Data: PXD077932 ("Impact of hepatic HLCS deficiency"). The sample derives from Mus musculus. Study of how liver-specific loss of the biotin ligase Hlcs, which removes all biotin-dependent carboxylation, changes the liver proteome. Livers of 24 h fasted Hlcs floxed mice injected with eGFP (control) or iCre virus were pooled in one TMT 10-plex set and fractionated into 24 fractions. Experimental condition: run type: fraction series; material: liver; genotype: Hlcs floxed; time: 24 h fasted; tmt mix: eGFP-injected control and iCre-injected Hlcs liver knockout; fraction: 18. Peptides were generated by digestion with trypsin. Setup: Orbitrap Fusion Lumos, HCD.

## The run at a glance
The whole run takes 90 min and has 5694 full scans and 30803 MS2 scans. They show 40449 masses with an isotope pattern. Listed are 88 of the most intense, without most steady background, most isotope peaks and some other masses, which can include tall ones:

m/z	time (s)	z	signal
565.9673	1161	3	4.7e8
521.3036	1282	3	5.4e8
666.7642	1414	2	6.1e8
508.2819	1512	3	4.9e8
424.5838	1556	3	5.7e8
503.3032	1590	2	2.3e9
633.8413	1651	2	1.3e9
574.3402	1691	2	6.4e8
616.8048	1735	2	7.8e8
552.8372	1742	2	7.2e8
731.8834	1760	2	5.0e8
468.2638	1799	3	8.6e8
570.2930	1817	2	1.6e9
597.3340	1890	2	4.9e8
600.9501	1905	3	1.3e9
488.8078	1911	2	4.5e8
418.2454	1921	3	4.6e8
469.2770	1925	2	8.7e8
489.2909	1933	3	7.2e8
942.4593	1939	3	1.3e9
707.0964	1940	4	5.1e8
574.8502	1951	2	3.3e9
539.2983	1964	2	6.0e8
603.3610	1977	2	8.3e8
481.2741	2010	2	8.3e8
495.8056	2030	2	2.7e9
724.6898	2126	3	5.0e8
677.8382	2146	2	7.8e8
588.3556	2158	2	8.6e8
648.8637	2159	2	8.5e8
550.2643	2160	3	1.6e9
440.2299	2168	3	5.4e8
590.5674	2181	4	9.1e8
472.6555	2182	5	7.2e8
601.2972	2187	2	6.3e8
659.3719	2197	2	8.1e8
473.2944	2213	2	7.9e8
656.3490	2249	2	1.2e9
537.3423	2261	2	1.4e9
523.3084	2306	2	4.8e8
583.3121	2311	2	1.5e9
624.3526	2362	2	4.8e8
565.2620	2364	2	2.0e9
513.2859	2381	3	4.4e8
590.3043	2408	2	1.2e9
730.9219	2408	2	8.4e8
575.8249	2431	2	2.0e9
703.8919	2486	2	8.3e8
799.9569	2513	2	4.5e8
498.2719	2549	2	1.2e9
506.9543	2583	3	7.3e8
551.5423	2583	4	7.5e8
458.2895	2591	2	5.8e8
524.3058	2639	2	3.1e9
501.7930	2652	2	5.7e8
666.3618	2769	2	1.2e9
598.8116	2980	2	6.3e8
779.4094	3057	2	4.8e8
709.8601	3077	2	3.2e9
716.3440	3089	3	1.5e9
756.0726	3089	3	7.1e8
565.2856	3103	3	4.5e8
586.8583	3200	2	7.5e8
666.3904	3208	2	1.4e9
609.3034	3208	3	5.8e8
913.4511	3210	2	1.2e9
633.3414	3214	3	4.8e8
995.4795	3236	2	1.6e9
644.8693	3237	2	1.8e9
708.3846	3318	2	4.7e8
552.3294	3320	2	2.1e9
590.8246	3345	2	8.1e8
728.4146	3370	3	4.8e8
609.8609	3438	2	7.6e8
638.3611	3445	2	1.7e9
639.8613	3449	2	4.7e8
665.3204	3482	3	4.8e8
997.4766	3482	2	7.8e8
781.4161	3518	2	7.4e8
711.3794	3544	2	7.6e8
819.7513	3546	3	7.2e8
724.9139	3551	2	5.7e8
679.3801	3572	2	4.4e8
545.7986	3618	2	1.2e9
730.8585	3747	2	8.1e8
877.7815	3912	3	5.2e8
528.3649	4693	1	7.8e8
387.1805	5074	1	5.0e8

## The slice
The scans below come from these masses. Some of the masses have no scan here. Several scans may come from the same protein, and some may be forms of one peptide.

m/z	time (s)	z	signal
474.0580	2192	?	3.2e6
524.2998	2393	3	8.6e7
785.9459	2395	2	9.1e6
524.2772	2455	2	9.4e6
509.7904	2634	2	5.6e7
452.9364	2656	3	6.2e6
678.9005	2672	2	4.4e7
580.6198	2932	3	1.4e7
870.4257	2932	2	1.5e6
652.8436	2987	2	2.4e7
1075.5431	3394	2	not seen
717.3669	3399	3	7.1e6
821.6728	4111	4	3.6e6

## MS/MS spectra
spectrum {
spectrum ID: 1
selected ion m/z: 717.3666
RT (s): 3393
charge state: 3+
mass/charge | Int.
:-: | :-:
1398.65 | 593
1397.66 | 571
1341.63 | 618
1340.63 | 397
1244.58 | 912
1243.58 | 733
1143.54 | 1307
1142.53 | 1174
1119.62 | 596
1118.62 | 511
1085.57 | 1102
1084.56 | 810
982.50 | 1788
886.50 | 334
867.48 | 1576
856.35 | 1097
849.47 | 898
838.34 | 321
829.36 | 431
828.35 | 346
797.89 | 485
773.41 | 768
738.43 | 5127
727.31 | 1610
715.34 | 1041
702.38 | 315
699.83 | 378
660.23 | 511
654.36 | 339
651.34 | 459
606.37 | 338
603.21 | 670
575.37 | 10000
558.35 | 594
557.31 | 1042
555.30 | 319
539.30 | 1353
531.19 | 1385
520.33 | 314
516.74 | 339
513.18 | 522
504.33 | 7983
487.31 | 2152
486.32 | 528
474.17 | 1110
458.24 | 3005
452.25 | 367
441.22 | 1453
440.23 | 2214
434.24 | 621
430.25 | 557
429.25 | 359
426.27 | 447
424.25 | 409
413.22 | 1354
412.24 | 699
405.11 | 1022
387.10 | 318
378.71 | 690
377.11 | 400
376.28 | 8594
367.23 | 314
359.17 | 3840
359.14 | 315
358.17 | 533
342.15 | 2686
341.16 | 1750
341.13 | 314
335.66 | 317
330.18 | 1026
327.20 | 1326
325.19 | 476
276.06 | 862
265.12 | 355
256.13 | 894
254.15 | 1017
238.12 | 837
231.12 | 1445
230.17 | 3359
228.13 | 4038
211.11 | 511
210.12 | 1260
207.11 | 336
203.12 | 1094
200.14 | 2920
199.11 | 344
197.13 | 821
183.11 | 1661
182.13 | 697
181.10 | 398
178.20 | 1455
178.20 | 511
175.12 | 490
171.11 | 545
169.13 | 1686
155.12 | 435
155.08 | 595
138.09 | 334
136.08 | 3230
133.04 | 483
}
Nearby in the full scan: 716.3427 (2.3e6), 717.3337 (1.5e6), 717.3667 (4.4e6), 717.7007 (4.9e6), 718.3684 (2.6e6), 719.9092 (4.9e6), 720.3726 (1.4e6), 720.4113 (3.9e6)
Assigned peaks: {"376.28": "y1", "504.33": "y2", "575.37": "y3", "738.43": "y4", "867.48": "y5", "434.24": "y5++", "982.50": "y6", "1142.53": "y7", "1243.58": "y8", "1340.63": "y9", "1397.66": "y10", "228.13": "b2", "359.17": "b3", "458.24": "b4", "557.31": "b5", "654.36": "b6", "486.32": "y2-H2O", "487.31": "y2-NH3", "558.35": "y3-NH3", "849.47": "y5-H2O", "210.12": "b2-H2O", "211.11": "b2-NH3", "341.16": "b3-H2O", "342.15": "b3-NH3", "440.23": "b4-H2O", "441.22": "b4-NH3", "539.30": "b5-H2O", "200.14": "a2", "430.25": "a4", "155.08": "internal-GP", "169.13": "internal-VP-CO", "171.11": "internal-PT-CO", "181.10": "internal-PT-H2O", "197.13": "internal-VP", "199.11": "internal-PT", "203.12": "internal-VM-CO", "231.12": "internal-VM", "238.12": "internal-GPT-H2O", "254.15": "internal-PVG", "256.13": "internal-GPT", "276.06": "internal-C[Carbamidomethyl]D", "330.18": "internal-VMV", "341.13": "internal-PTC[Carbamidomethyl]-H2O", "359.14": "internal-PTC[Carbamidomethyl]", "377.11": "internal-TC[Carbamidomethyl]D", "387.10": "internal-C[Carbamidomethyl]DE-H2O", "405.11": "internal-C[Carbamidomethyl]DE", "429.25": "internal-VMVV", "452.25": "internal-PVGPT", "474.17": "internal-PTC[Carbamidomethyl]D", "603.21": "internal-PTC[Carbamidomethyl]DE", "133.04": "imm C(cam)", "136.08": "imm Y", "230.17": "whole tag", "1143.54": "y7 iso1", "1244.58": "y8 iso1", "1341.63": "y9 iso1", "1398.65": "y10 iso1"}
Putative IDs:
1. QVMVVPVGPTC[Carbamidomethyl]DEYAQK[TMT6plex] - 99%

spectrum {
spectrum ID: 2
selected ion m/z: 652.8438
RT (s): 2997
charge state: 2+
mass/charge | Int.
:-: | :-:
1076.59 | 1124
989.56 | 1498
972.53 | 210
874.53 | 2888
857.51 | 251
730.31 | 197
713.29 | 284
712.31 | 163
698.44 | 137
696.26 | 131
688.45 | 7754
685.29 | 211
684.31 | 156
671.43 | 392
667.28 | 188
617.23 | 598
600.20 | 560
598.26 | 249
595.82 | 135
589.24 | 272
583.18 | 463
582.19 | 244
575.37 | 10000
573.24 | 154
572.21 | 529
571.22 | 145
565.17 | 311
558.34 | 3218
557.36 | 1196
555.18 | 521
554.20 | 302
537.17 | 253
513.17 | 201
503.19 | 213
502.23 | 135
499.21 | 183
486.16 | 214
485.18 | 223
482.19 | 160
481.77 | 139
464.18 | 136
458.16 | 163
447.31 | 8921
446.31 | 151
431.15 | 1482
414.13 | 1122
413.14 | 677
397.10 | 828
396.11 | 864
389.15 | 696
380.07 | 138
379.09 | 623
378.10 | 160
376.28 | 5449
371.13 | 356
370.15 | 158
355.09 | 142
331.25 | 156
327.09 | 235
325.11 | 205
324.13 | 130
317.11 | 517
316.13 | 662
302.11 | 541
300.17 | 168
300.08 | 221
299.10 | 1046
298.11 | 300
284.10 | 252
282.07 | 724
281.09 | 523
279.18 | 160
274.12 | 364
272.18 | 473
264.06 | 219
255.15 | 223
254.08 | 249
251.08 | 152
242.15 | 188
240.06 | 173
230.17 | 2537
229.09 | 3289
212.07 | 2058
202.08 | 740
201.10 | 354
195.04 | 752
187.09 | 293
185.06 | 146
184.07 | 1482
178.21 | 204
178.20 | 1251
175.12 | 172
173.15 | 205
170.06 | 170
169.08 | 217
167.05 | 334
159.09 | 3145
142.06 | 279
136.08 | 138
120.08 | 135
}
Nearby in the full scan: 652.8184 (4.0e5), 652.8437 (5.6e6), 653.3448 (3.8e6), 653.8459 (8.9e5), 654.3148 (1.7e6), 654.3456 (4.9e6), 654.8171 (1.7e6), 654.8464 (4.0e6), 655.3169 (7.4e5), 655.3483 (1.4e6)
Assigned peaks: {"376.28": "y1", "447.31": "y2", "575.37": "y3", "688.45": "y4", "874.53": "y5", "989.56": "y6", "1076.59": "y7", "595.82": "y8++", "229.09": "b2", "316.13": "b3", "431.15": "b4", "617.23": "b5", "730.31": "b6", "557.36": "y3-H2O", "558.34": "y3-NH3", "671.43": "y4-NH3", "857.51": "y5-NH3", "972.53": "y6-NH3", "212.07": "b2-NH3", "298.11": "b3-H2O", "299.10": "b3-NH3", "413.14": "b4-H2O", "414.13": "b4-NH3", "600.20": "b5-NH3", "712.31": "b6-H2O", "713.29": "b6-NH3", "201.10": "a2", "589.24": "a5", "184.07": "internal-NS-H2O", "202.08": "internal-NS", "242.15": "internal-LQ", "272.18": "internal-WL-CO", "274.12": "internal-DW-CO", "300.17": "internal-WL", "302.11": "internal-DW", "317.11": "internal-NSD", "371.13": "internal-SDW-H2O", "389.15": "internal-SDW", "502.23": "internal-SDWL", "503.19": "internal-NSDW", "159.09": "imm W", "230.17": "whole tag"}
Putative IDs:
1. NNSDWLQAK[TMT6plex] - 99%

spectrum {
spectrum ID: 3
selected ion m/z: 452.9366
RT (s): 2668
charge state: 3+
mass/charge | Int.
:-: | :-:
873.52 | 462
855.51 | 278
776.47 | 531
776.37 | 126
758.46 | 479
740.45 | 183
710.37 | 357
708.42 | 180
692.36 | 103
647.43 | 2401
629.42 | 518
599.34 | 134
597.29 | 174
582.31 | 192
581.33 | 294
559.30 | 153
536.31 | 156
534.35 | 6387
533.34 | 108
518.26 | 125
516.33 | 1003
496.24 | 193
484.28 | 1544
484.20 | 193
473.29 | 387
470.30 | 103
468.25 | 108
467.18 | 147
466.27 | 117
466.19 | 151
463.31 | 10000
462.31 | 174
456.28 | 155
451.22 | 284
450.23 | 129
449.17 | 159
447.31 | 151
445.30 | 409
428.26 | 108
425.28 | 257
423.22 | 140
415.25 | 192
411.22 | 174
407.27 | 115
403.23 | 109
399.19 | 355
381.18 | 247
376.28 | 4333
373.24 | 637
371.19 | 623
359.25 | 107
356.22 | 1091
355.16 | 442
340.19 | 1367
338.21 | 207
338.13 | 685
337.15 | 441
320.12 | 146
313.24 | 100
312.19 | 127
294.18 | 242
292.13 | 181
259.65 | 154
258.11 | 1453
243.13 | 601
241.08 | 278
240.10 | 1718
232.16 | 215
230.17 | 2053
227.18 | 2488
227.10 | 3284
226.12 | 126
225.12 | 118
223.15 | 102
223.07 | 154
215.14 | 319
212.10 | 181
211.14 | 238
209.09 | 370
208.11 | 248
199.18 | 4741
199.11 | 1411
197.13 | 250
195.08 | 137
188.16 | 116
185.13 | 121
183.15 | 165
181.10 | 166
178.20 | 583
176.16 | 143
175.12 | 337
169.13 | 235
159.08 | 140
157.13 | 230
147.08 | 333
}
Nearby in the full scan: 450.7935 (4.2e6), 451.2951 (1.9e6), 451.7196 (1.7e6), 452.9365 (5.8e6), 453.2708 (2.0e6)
Assigned peaks: {"376.28": "y1", "463.31": "y2", "232.16": "y2++", "534.35": "y3", "647.43": "y4", "776.47": "y5", "873.52": "y6", "227.18": "b2", "356.22": "b3", "484.28": "b4", "581.33": "b5", "710.37": "b6", "359.25": "y1-NH3", "445.30": "y2-H2O", "223.15": "y2-H2O++", "516.33": "y3-H2O", "629.42": "y4-H2O", "758.46": "y5-H2O", "855.51": "y6-H2O", "428.26": "y6-H2O++", "338.21": "b3-H2O", "466.27": "b4-H2O", "692.36": "b6-H2O", "199.18": "a2", "456.28": "a4", "157.13": "internal-LA-CO", "159.08": "internal-AS", "185.13": "internal-LA", "199.11": "internal-PE-CO", "209.09": "internal-PE-H2O", "215.14": "internal-IE-CO", "225.12": "internal-IE-H2O", "226.12": "internal-QP", "227.10": "internal-PE", "240.10": "internal-EQ-H2O", "243.13": "internal-IE", "258.11": "internal-EQ", "337.15": "internal-EQP-H2O", "340.19": "internal-PEL", "355.16": "internal-EQP", "371.19": "internal-IEQ", "411.22": "internal-PELA", "468.25": "internal-IEQP", "484.20": "internal-EQPE", "230.17": "whole tag"}
Putative IDs:
1. LIEQPELASK[TMT6plex] - 99%

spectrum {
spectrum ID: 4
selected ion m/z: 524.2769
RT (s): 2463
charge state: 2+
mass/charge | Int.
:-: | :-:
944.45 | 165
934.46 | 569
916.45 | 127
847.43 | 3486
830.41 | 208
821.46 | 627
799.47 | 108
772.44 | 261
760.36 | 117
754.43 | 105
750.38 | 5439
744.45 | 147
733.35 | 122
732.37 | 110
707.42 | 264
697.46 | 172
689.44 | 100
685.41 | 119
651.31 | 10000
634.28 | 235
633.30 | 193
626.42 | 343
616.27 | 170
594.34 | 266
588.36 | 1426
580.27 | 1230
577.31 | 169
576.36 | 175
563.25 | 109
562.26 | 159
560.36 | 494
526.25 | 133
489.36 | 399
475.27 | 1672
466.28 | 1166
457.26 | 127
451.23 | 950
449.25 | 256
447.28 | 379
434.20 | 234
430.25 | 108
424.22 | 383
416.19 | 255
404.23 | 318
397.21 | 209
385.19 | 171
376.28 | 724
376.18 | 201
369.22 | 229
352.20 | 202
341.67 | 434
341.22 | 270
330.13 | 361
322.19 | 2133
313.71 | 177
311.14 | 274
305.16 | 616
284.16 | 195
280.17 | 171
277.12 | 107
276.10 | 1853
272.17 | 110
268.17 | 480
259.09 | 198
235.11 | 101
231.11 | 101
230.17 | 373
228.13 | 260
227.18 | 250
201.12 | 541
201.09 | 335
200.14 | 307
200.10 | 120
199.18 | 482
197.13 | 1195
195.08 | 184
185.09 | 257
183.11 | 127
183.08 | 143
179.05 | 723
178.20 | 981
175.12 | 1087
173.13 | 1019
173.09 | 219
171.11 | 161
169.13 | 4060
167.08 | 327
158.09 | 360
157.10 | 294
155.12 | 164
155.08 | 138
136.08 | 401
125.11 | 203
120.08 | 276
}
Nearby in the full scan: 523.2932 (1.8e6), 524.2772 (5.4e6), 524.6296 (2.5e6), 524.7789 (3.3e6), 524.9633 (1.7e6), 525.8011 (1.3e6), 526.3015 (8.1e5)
Assigned peaks: {"179.05": "y1", "276.10": "y2", "404.23": "b2", "475.27": "b3", "588.36": "b4", "685.41": "b5", "772.44": "b6", "457.26": "b3-H2O", "754.43": "b6-H2O", "447.28": "a3", "560.36": "a4", "744.45": "a6", "230.17": "whole tag"}
Putative IDs:
1. [TMT6plex]-SSAIPSPC[Carbamidomethyl] - 65%
2. something else - 35%

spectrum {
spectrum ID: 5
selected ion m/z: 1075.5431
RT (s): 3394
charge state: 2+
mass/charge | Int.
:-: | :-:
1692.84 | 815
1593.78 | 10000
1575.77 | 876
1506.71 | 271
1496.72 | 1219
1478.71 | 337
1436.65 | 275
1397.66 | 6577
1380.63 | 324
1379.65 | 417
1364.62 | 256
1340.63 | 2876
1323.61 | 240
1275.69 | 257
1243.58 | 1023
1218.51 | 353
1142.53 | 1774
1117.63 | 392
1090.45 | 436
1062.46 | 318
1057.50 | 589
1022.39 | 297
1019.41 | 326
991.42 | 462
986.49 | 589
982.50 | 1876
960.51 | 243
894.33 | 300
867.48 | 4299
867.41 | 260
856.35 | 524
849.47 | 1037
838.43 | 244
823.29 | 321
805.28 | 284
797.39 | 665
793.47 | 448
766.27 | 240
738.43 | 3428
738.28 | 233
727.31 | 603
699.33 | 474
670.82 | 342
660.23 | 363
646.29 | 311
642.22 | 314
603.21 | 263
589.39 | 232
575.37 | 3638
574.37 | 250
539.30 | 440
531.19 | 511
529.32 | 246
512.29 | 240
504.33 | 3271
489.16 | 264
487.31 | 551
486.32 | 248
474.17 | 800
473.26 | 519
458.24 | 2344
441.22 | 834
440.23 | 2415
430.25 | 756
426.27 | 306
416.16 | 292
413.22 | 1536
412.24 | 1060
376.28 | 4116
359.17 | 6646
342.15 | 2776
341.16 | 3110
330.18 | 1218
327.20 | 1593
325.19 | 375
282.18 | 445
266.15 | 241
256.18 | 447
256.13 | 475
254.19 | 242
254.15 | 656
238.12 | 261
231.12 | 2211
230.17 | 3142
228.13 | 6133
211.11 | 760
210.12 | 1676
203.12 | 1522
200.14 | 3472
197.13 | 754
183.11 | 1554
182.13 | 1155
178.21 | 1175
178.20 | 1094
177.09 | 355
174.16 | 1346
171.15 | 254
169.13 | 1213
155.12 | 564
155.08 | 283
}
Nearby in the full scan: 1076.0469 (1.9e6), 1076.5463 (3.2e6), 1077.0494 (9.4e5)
The same neutral mass as scan 1, at another charge and at about the same time. The peaks in common include scan 1's y3, y4, y5, y6, y7, y8, y9 and y10.
Assigned peaks: {"376.28": "y1", "504.33": "y2", "575.37": "y3", "738.43": "y4", "867.48": "y5", "982.50": "y6", "1142.53": "y7", "1243.58": "y8", "1340.63": "y9", "670.82": "y9++", "1397.66": "y10", "699.33": "y10++", "1496.72": "y11", "1593.78": "y12", "797.39": "y12++", "1692.84": "y13", "228.13": "b2", "359.17": "b3", "458.24": "b4", "486.32": "y2-H2O", "487.31": "y2-NH3", "849.47": "y5-H2O", "1323.61": "y9-NH3", "1379.65": "y10-H2O", "1380.63": "y10-NH3", "1478.71": "y11-H2O", "1575.77": "y12-H2O", "210.12": "b2-H2O", "211.11": "b2-NH3", "341.16": "b3-H2O", "342.15": "b3-NH3", "440.23": "b4-H2O", "441.22": "b4-NH3", "539.30": "b5-H2O", "200.14": "a2", "430.25": "a4", "155.08": "internal-GP", "169.13": "internal-VP-CO", "197.13": "internal-VP", "203.12": "internal-VM-CO", "231.12": "internal-VM", "238.12": "internal-GPT-H2O", "254.15": "internal-PVG", "256.13": "internal-GPT", "330.18": "internal-VMV", "416.16": "internal-GPTC[Carbamidomethyl]", "474.17": "internal-PTC[Carbamidomethyl]D", "603.21": "internal-PTC[Carbamidomethyl]DE", "766.27": "internal-PTC[Carbamidomethyl]DEY", "230.17": "whole tag"}
Putative IDs:
1. QVMVVPVGPTC[Carbamidomethyl]DEYAQK[TMT6plex] - 99%

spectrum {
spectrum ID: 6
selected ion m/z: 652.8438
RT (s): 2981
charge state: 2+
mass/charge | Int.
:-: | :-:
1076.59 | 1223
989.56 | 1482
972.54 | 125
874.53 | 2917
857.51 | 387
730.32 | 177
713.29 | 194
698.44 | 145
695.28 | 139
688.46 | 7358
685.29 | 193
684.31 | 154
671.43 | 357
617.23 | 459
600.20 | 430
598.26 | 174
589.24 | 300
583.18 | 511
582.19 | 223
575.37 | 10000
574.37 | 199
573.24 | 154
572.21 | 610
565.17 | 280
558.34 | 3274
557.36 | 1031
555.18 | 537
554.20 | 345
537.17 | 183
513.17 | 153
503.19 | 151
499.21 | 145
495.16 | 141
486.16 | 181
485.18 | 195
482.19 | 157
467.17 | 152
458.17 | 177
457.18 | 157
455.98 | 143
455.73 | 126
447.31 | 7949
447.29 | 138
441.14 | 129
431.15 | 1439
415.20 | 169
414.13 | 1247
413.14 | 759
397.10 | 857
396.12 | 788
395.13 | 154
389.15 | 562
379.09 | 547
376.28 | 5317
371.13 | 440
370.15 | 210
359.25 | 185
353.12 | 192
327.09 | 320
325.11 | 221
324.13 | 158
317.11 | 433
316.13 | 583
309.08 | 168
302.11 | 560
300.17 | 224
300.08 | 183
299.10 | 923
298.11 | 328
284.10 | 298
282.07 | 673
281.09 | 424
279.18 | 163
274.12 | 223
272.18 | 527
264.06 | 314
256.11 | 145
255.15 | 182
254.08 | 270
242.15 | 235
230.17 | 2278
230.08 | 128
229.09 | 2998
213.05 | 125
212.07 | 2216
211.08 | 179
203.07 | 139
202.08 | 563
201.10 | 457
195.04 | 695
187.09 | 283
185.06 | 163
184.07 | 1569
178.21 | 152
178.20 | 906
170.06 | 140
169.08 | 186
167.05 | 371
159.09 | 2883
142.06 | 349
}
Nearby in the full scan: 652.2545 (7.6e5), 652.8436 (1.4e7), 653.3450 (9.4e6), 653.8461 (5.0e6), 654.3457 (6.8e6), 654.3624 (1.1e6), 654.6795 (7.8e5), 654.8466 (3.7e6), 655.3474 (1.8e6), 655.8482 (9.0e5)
Same precursor as scan 2 and at about the same time. The peaks in common include that scan's b6, y1, y2, y3, y4, y5, y6 and y7.
Assigned peaks: {"376.28": "y1", "447.31": "y2", "575.37": "y3", "688.46": "y4", "874.53": "y5", "989.56": "y6", "1076.59": "y7", "229.09": "b2", "316.13": "b3", "431.15": "b4", "617.23": "b5", "730.32": "b6", "359.25": "y1-NH3", "557.36": "y3-H2O", "558.34": "y3-NH3", "671.43": "y4-NH3", "857.51": "y5-NH3", "972.54": "y6-NH3", "211.08": "b2-H2O", "212.07": "b2-NH3", "298.11": "b3-H2O", "299.10": "b3-NH3", "413.14": "b4-H2O", "414.13": "b4-NH3", "600.20": "b5-NH3", "713.29": "b6-NH3", "201.10": "a2", "589.24": "a5", "184.07": "internal-NS-H2O", "185.06": "internal-SD-H2O", "202.08": "internal-NS", "203.07": "internal-SD", "242.15": "internal-LQ", "272.18": "internal-WL-CO", "274.12": "internal-DW-CO", "300.17": "internal-WL", "302.11": "internal-DW", "317.11": "internal-NSD", "371.13": "internal-SDW-H2O", "389.15": "internal-SDW", "415.20": "internal-DWL", "503.19": "internal-NSDW", "159.09": "imm W", "230.17": "whole tag"}
Putative IDs:
1. NNSDWLQAK[TMT6plex] - 99%

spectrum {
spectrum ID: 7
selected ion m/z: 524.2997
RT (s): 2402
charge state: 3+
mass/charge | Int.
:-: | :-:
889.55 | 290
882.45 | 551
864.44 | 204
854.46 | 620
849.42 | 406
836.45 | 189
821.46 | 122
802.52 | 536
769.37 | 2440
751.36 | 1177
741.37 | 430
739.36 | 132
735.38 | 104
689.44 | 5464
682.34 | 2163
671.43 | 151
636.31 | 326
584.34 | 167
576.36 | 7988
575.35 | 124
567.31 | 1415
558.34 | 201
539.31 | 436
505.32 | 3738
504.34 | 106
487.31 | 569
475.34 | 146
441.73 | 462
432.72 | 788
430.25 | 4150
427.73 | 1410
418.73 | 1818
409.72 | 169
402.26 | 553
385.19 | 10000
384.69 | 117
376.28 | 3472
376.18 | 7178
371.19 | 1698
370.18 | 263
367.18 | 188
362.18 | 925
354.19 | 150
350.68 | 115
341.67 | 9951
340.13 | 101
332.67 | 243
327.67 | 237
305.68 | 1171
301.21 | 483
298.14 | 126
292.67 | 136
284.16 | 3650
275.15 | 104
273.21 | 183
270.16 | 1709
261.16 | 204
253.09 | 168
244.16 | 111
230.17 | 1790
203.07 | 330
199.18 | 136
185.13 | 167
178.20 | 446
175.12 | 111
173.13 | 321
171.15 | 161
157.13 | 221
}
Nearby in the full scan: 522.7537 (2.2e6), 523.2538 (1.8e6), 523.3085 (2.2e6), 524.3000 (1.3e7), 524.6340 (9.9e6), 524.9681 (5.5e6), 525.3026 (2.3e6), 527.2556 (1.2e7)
Assigned peaks: {"376.28": "y1", "505.32": "y2", "576.36": "y3", "689.44": "y4", "802.52": "y5", "889.55": "y6", "301.21": "b1", "430.25": "b2", "567.31": "b3", "284.16": "b3++", "682.34": "b4", "341.67": "b4++", "769.37": "b5", "385.19": "b5++", "882.45": "b6", "441.73": "b6++", "487.31": "y2-H2O", "244.16": "y2-H2O++", "558.34": "y3-H2O", "671.43": "y4-H2O", "275.15": "b3-H2O++", "332.67": "b4-H2O++", "751.36": "b5-H2O", "376.18": "b5-H2O++", "864.44": "b6-H2O", "432.72": "b6-H2O++", "273.21": "a1", "402.26": "a2", "539.31": "a3", "741.37": "a5", "854.46": "a6", "157.13": "internal-LA-CO", "185.13": "internal-LA", "203.07": "internal-DS", "253.09": "internal-HD", "340.13": "internal-HDS", "230.17": "whole tag"}
Putative IDs:
1. [TMT6plex]-AEHDSILAEK[TMT6plex] - 99%

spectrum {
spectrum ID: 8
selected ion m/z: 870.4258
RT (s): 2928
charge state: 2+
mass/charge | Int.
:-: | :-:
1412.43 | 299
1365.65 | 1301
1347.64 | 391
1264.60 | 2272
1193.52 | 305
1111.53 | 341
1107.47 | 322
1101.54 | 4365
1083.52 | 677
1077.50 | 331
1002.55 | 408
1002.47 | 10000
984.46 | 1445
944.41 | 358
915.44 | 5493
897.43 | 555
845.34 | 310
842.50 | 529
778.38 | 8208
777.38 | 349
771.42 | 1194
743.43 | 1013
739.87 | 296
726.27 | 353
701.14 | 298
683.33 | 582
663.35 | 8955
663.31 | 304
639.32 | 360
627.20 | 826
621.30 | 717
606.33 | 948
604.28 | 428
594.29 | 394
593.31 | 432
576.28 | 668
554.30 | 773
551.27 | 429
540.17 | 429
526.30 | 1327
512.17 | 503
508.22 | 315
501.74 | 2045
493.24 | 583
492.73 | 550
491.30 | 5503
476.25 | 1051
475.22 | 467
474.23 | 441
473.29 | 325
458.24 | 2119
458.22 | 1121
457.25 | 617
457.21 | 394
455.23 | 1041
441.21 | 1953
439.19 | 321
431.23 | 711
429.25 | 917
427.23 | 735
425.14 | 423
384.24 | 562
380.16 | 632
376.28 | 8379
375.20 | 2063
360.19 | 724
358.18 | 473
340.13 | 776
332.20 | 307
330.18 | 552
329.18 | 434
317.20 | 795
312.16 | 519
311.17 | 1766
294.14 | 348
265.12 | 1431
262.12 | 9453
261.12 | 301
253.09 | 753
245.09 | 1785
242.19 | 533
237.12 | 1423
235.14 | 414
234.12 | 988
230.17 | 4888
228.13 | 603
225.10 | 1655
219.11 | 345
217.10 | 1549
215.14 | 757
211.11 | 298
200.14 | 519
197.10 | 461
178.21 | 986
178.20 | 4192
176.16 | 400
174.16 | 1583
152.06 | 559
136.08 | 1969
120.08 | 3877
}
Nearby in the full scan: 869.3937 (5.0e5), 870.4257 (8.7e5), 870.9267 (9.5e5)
Assigned peaks: {"376.28": "y1", "491.30": "y2", "606.33": "y3", "663.35": "y4", "778.38": "y5", "915.44": "y6", "458.22": "y6++", "1002.47": "y7", "501.74": "y7++", "1101.54": "y8", "551.27": "y8++", "1264.60": "y9", "1365.65": "y10", "683.33": "y10++", "739.87": "y11++", "262.12": "b2", "375.20": "b3", "476.25": "b4", "639.32": "b5", "1077.50": "b9", "473.29": "y2-H2O", "897.43": "y6-H2O", "984.46": "y7-H2O", "492.73": "y7-H2O++", "1083.52": "y8-H2O", "1347.64": "y10-H2O", "245.09": "b2-NH3", "358.18": "b3-NH3", "458.24": "b4-H2O", "621.30": "b5-H2O", "234.12": "a2", "197.10": "internal-SH-CO", "200.14": "internal-NL-CO", "215.14": "internal-LT", "225.10": "internal-SH", "228.13": "internal-NL", "237.12": "internal-TY-CO", "253.09": "internal-HD", "265.12": "internal-TY", "311.17": "internal-NLT-H2O", "329.18": "internal-NLT", "340.13": "internal-SHD", "425.14": "internal-HDGD", "439.19": "internal-VSHD", "120.08": "imm F", "136.08": "imm Y", "230.17": "whole tag"}
Putative IDs:
1. FNLTYVSHDGDDK[TMT6plex] - 99%

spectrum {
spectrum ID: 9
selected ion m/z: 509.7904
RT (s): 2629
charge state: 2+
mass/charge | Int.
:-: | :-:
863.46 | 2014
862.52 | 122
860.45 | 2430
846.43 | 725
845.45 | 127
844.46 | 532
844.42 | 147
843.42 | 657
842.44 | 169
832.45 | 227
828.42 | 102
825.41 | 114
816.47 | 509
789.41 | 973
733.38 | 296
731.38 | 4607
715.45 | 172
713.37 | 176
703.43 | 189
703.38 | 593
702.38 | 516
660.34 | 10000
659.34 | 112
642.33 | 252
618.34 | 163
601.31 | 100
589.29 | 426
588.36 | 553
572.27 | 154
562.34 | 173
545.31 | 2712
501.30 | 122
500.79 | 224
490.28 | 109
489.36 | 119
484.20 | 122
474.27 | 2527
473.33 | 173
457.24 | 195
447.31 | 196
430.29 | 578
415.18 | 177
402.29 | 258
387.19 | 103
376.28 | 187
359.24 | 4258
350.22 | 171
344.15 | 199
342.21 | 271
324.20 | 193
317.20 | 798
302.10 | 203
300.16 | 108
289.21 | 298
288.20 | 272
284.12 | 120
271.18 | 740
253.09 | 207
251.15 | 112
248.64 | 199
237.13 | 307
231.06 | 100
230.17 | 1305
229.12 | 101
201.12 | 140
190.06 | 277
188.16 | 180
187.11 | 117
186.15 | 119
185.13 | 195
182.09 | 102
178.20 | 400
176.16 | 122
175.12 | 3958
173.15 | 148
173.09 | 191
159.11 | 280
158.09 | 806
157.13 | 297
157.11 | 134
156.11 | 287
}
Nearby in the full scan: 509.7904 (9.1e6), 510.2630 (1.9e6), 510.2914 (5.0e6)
Assigned peaks: {"175.12": "y1", "288.20": "y2", "359.24": "y3", "474.27": "y4", "589.29": "y5", "702.38": "y6", "317.20": "b1", "430.29": "b2", "545.31": "b3", "660.34": "b4", "731.38": "b5", "844.46": "b6", "157.11": "y1-H2O", "158.09": "y1-NH3", "271.18": "y2-NH3", "342.21": "y3-NH3", "457.24": "y4-NH3", "572.27": "y5-NH3", "642.33": "b4-H2O", "713.37": "b5-H2O", "289.21": "a1", "402.29": "a2", "703.38": "a5", "816.47": "a6", "500.79": "precursor-H2O++", "157.13": "internal-AL-CO", "185.13": "internal-AL", "201.12": "internal-LD-CO", "229.12": "internal-LD", "231.06": "internal-DD", "300.16": "internal-DAL", "302.10": "internal-DDA", "344.15": "internal-LDD", "415.18": "internal-LDDA", "230.17": "whole tag"}
Putative IDs:
1. [TMT6plex]-SLDDALR - 99%

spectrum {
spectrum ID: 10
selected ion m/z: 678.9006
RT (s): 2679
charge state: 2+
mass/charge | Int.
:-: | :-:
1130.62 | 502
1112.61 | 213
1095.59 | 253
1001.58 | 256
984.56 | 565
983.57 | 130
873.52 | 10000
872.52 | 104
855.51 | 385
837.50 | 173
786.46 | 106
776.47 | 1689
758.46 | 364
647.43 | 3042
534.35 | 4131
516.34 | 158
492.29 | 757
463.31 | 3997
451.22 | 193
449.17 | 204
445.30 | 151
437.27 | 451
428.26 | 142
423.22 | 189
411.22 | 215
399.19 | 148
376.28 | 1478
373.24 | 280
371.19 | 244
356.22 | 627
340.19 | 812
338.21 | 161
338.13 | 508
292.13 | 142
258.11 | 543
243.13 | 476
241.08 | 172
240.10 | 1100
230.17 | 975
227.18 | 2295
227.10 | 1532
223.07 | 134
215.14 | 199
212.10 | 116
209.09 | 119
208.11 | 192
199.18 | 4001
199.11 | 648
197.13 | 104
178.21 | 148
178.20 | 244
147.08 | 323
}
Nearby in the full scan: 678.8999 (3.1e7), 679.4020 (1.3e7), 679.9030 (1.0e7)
The same neutral mass as scan 3, in a different charge state and at about the same time. The peaks in common include scan 3's b2, b3, y1, y2, y3, y4, y5 and y6.
Assigned peaks: {"376.28": "y1", "463.31": "y2", "534.35": "y3", "647.43": "y4", "776.47": "y5", "873.52": "y6", "437.27": "y6++", "1001.58": "y7", "1130.62": "y8", "227.18": "b2", "356.22": "b3", "445.30": "y2-H2O", "516.34": "y3-H2O", "758.46": "y5-H2O", "855.51": "y6-H2O", "428.26": "y6-H2O++", "983.57": "y7-H2O", "984.56": "y7-NH3", "492.29": "y7-H2O++", "1112.61": "y8-H2O", "338.21": "b3-H2O", "199.18": "a2", "199.11": "internal-PE-CO", "209.09": "internal-PE-H2O", "215.14": "internal-IE-CO", "227.10": "internal-PE", "240.10": "internal-EQ-H2O", "243.13": "internal-IE", "258.11": "internal-EQ", "340.19": "internal-PEL", "371.19": "internal-IEQ", "411.22": "internal-PELA", "230.17": "whole tag"}
Putative IDs:
1. LIEQPELASK[TMT6plex] - 99%

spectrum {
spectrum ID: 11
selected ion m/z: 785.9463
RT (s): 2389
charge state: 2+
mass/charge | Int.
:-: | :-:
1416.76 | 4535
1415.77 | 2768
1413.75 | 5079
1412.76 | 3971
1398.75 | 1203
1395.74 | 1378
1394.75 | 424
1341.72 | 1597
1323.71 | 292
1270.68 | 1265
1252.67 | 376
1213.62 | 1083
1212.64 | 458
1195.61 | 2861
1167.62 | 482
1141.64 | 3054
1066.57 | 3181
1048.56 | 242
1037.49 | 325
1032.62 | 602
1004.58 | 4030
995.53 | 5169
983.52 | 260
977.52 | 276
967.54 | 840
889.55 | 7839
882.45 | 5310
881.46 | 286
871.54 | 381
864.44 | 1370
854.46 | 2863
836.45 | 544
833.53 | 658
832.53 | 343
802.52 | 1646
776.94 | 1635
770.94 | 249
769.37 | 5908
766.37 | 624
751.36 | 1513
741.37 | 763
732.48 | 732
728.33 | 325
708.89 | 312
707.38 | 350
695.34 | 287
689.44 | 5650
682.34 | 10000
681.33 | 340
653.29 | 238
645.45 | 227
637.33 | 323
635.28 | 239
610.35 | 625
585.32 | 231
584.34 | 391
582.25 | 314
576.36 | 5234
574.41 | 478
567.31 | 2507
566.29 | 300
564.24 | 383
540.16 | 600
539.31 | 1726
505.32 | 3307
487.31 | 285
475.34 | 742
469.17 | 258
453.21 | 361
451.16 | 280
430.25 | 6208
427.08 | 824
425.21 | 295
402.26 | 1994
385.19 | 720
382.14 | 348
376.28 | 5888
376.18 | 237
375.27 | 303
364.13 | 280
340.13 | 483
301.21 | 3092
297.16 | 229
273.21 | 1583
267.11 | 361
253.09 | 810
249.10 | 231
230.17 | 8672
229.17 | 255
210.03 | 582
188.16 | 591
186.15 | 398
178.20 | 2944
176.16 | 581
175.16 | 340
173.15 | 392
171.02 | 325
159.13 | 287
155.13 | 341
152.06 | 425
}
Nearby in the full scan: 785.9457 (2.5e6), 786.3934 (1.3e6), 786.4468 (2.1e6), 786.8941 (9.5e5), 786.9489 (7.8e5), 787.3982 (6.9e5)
Same neutral mass as scan 7, at another charge and at about the same time. Shared peaks include scan 7's b5++, b6, y1, y2, y3, y4, y5 and y6.
Assigned peaks: {"376.28": "y1", "505.32": "y2", "576.36": "y3", "689.44": "y4", "802.52": "y5", "889.55": "y6", "1004.58": "y7", "1141.64": "y8", "1270.68": "y9", "301.21": "b1", "430.25": "b2", "567.31": "b3", "682.34": "b4", "769.37": "b5", "385.19": "b5++", "882.45": "b6", "995.53": "b7", "1066.57": "b8", "1195.61": "b9", "487.31": "y2-H2O", "871.54": "y6-H2O", "1252.67": "y9-H2O", "751.36": "b5-H2O", "376.18": "b5-H2O++", "864.44": "b6-H2O", "977.52": "b7-H2O", "1048.56": "b8-H2O", "273.21": "a1", "402.26": "a2", "539.31": "a3", "741.37": "a5", "854.46": "a6", "967.54": "a7", "1167.62": "a9", "776.94": "precursor-H2O++", "249.10": "internal-EH-H2O", "253.09": "internal-HD", "267.11": "internal-EH", "340.13": "internal-HDS", "364.13": "internal-EHD-H2O", "382.14": "internal-EHD", "453.21": "internal-HDSI", "469.17": "internal-EHDS", "230.17": "whole tag"}
Putative IDs:
1. [TMT6plex]-AEHDSILAEK[TMT6plex] - 99%

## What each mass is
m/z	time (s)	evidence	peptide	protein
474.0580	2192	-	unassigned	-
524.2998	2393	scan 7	[TMT6plex]-AEHDSILAEK[TMT6plex]	Tars1
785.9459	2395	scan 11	[TMT6plex]-AEHDSILAEK[TMT6plex]	Tars1
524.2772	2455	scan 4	[TMT6plex]-SSAIPSPC[Carbamidomethyl] (uncertain)	Acadvl, if the peptide is right
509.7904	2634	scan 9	[TMT6plex]-SLDDALR	Dhfr (or a close relative)
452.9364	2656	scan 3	LIEQPELASK[TMT6plex]	Dhfr
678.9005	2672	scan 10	LIEQPELASK[TMT6plex]	Dhfr
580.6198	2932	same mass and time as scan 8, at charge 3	FNLTYVSHDGDDK[TMT6plex]	Tars1
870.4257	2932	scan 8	FNLTYVSHDGDDK[TMT6plex]	Tars1
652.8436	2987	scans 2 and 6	NNSDWLQAK[TMT6plex]	Nudt12
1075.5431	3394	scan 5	QVMVVPVGPTC[Carbamidomethyl]DEYAQK[TMT6plex]	Tars1
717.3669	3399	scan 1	QVMVVPVGPTC[Carbamidomethyl]DEYAQK[TMT6plex]	Tars1
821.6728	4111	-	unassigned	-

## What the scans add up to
- Scans 1, 5, 7, 8 and 11: 3 peptides of Threonine--tRNA ligase 1, cytoplasmic (Tars1, Q9D0R2). These scans cover residues 65-74, 570-582 and 619-635 of its 722 residues.
- Scans 3, 9 and 10: 2 peptides of Dihydrofolate reductase (Dhfr, P00375). These scans cover residues 93-109 of its 187 residues. 1 of the peptides could also come from a close relative.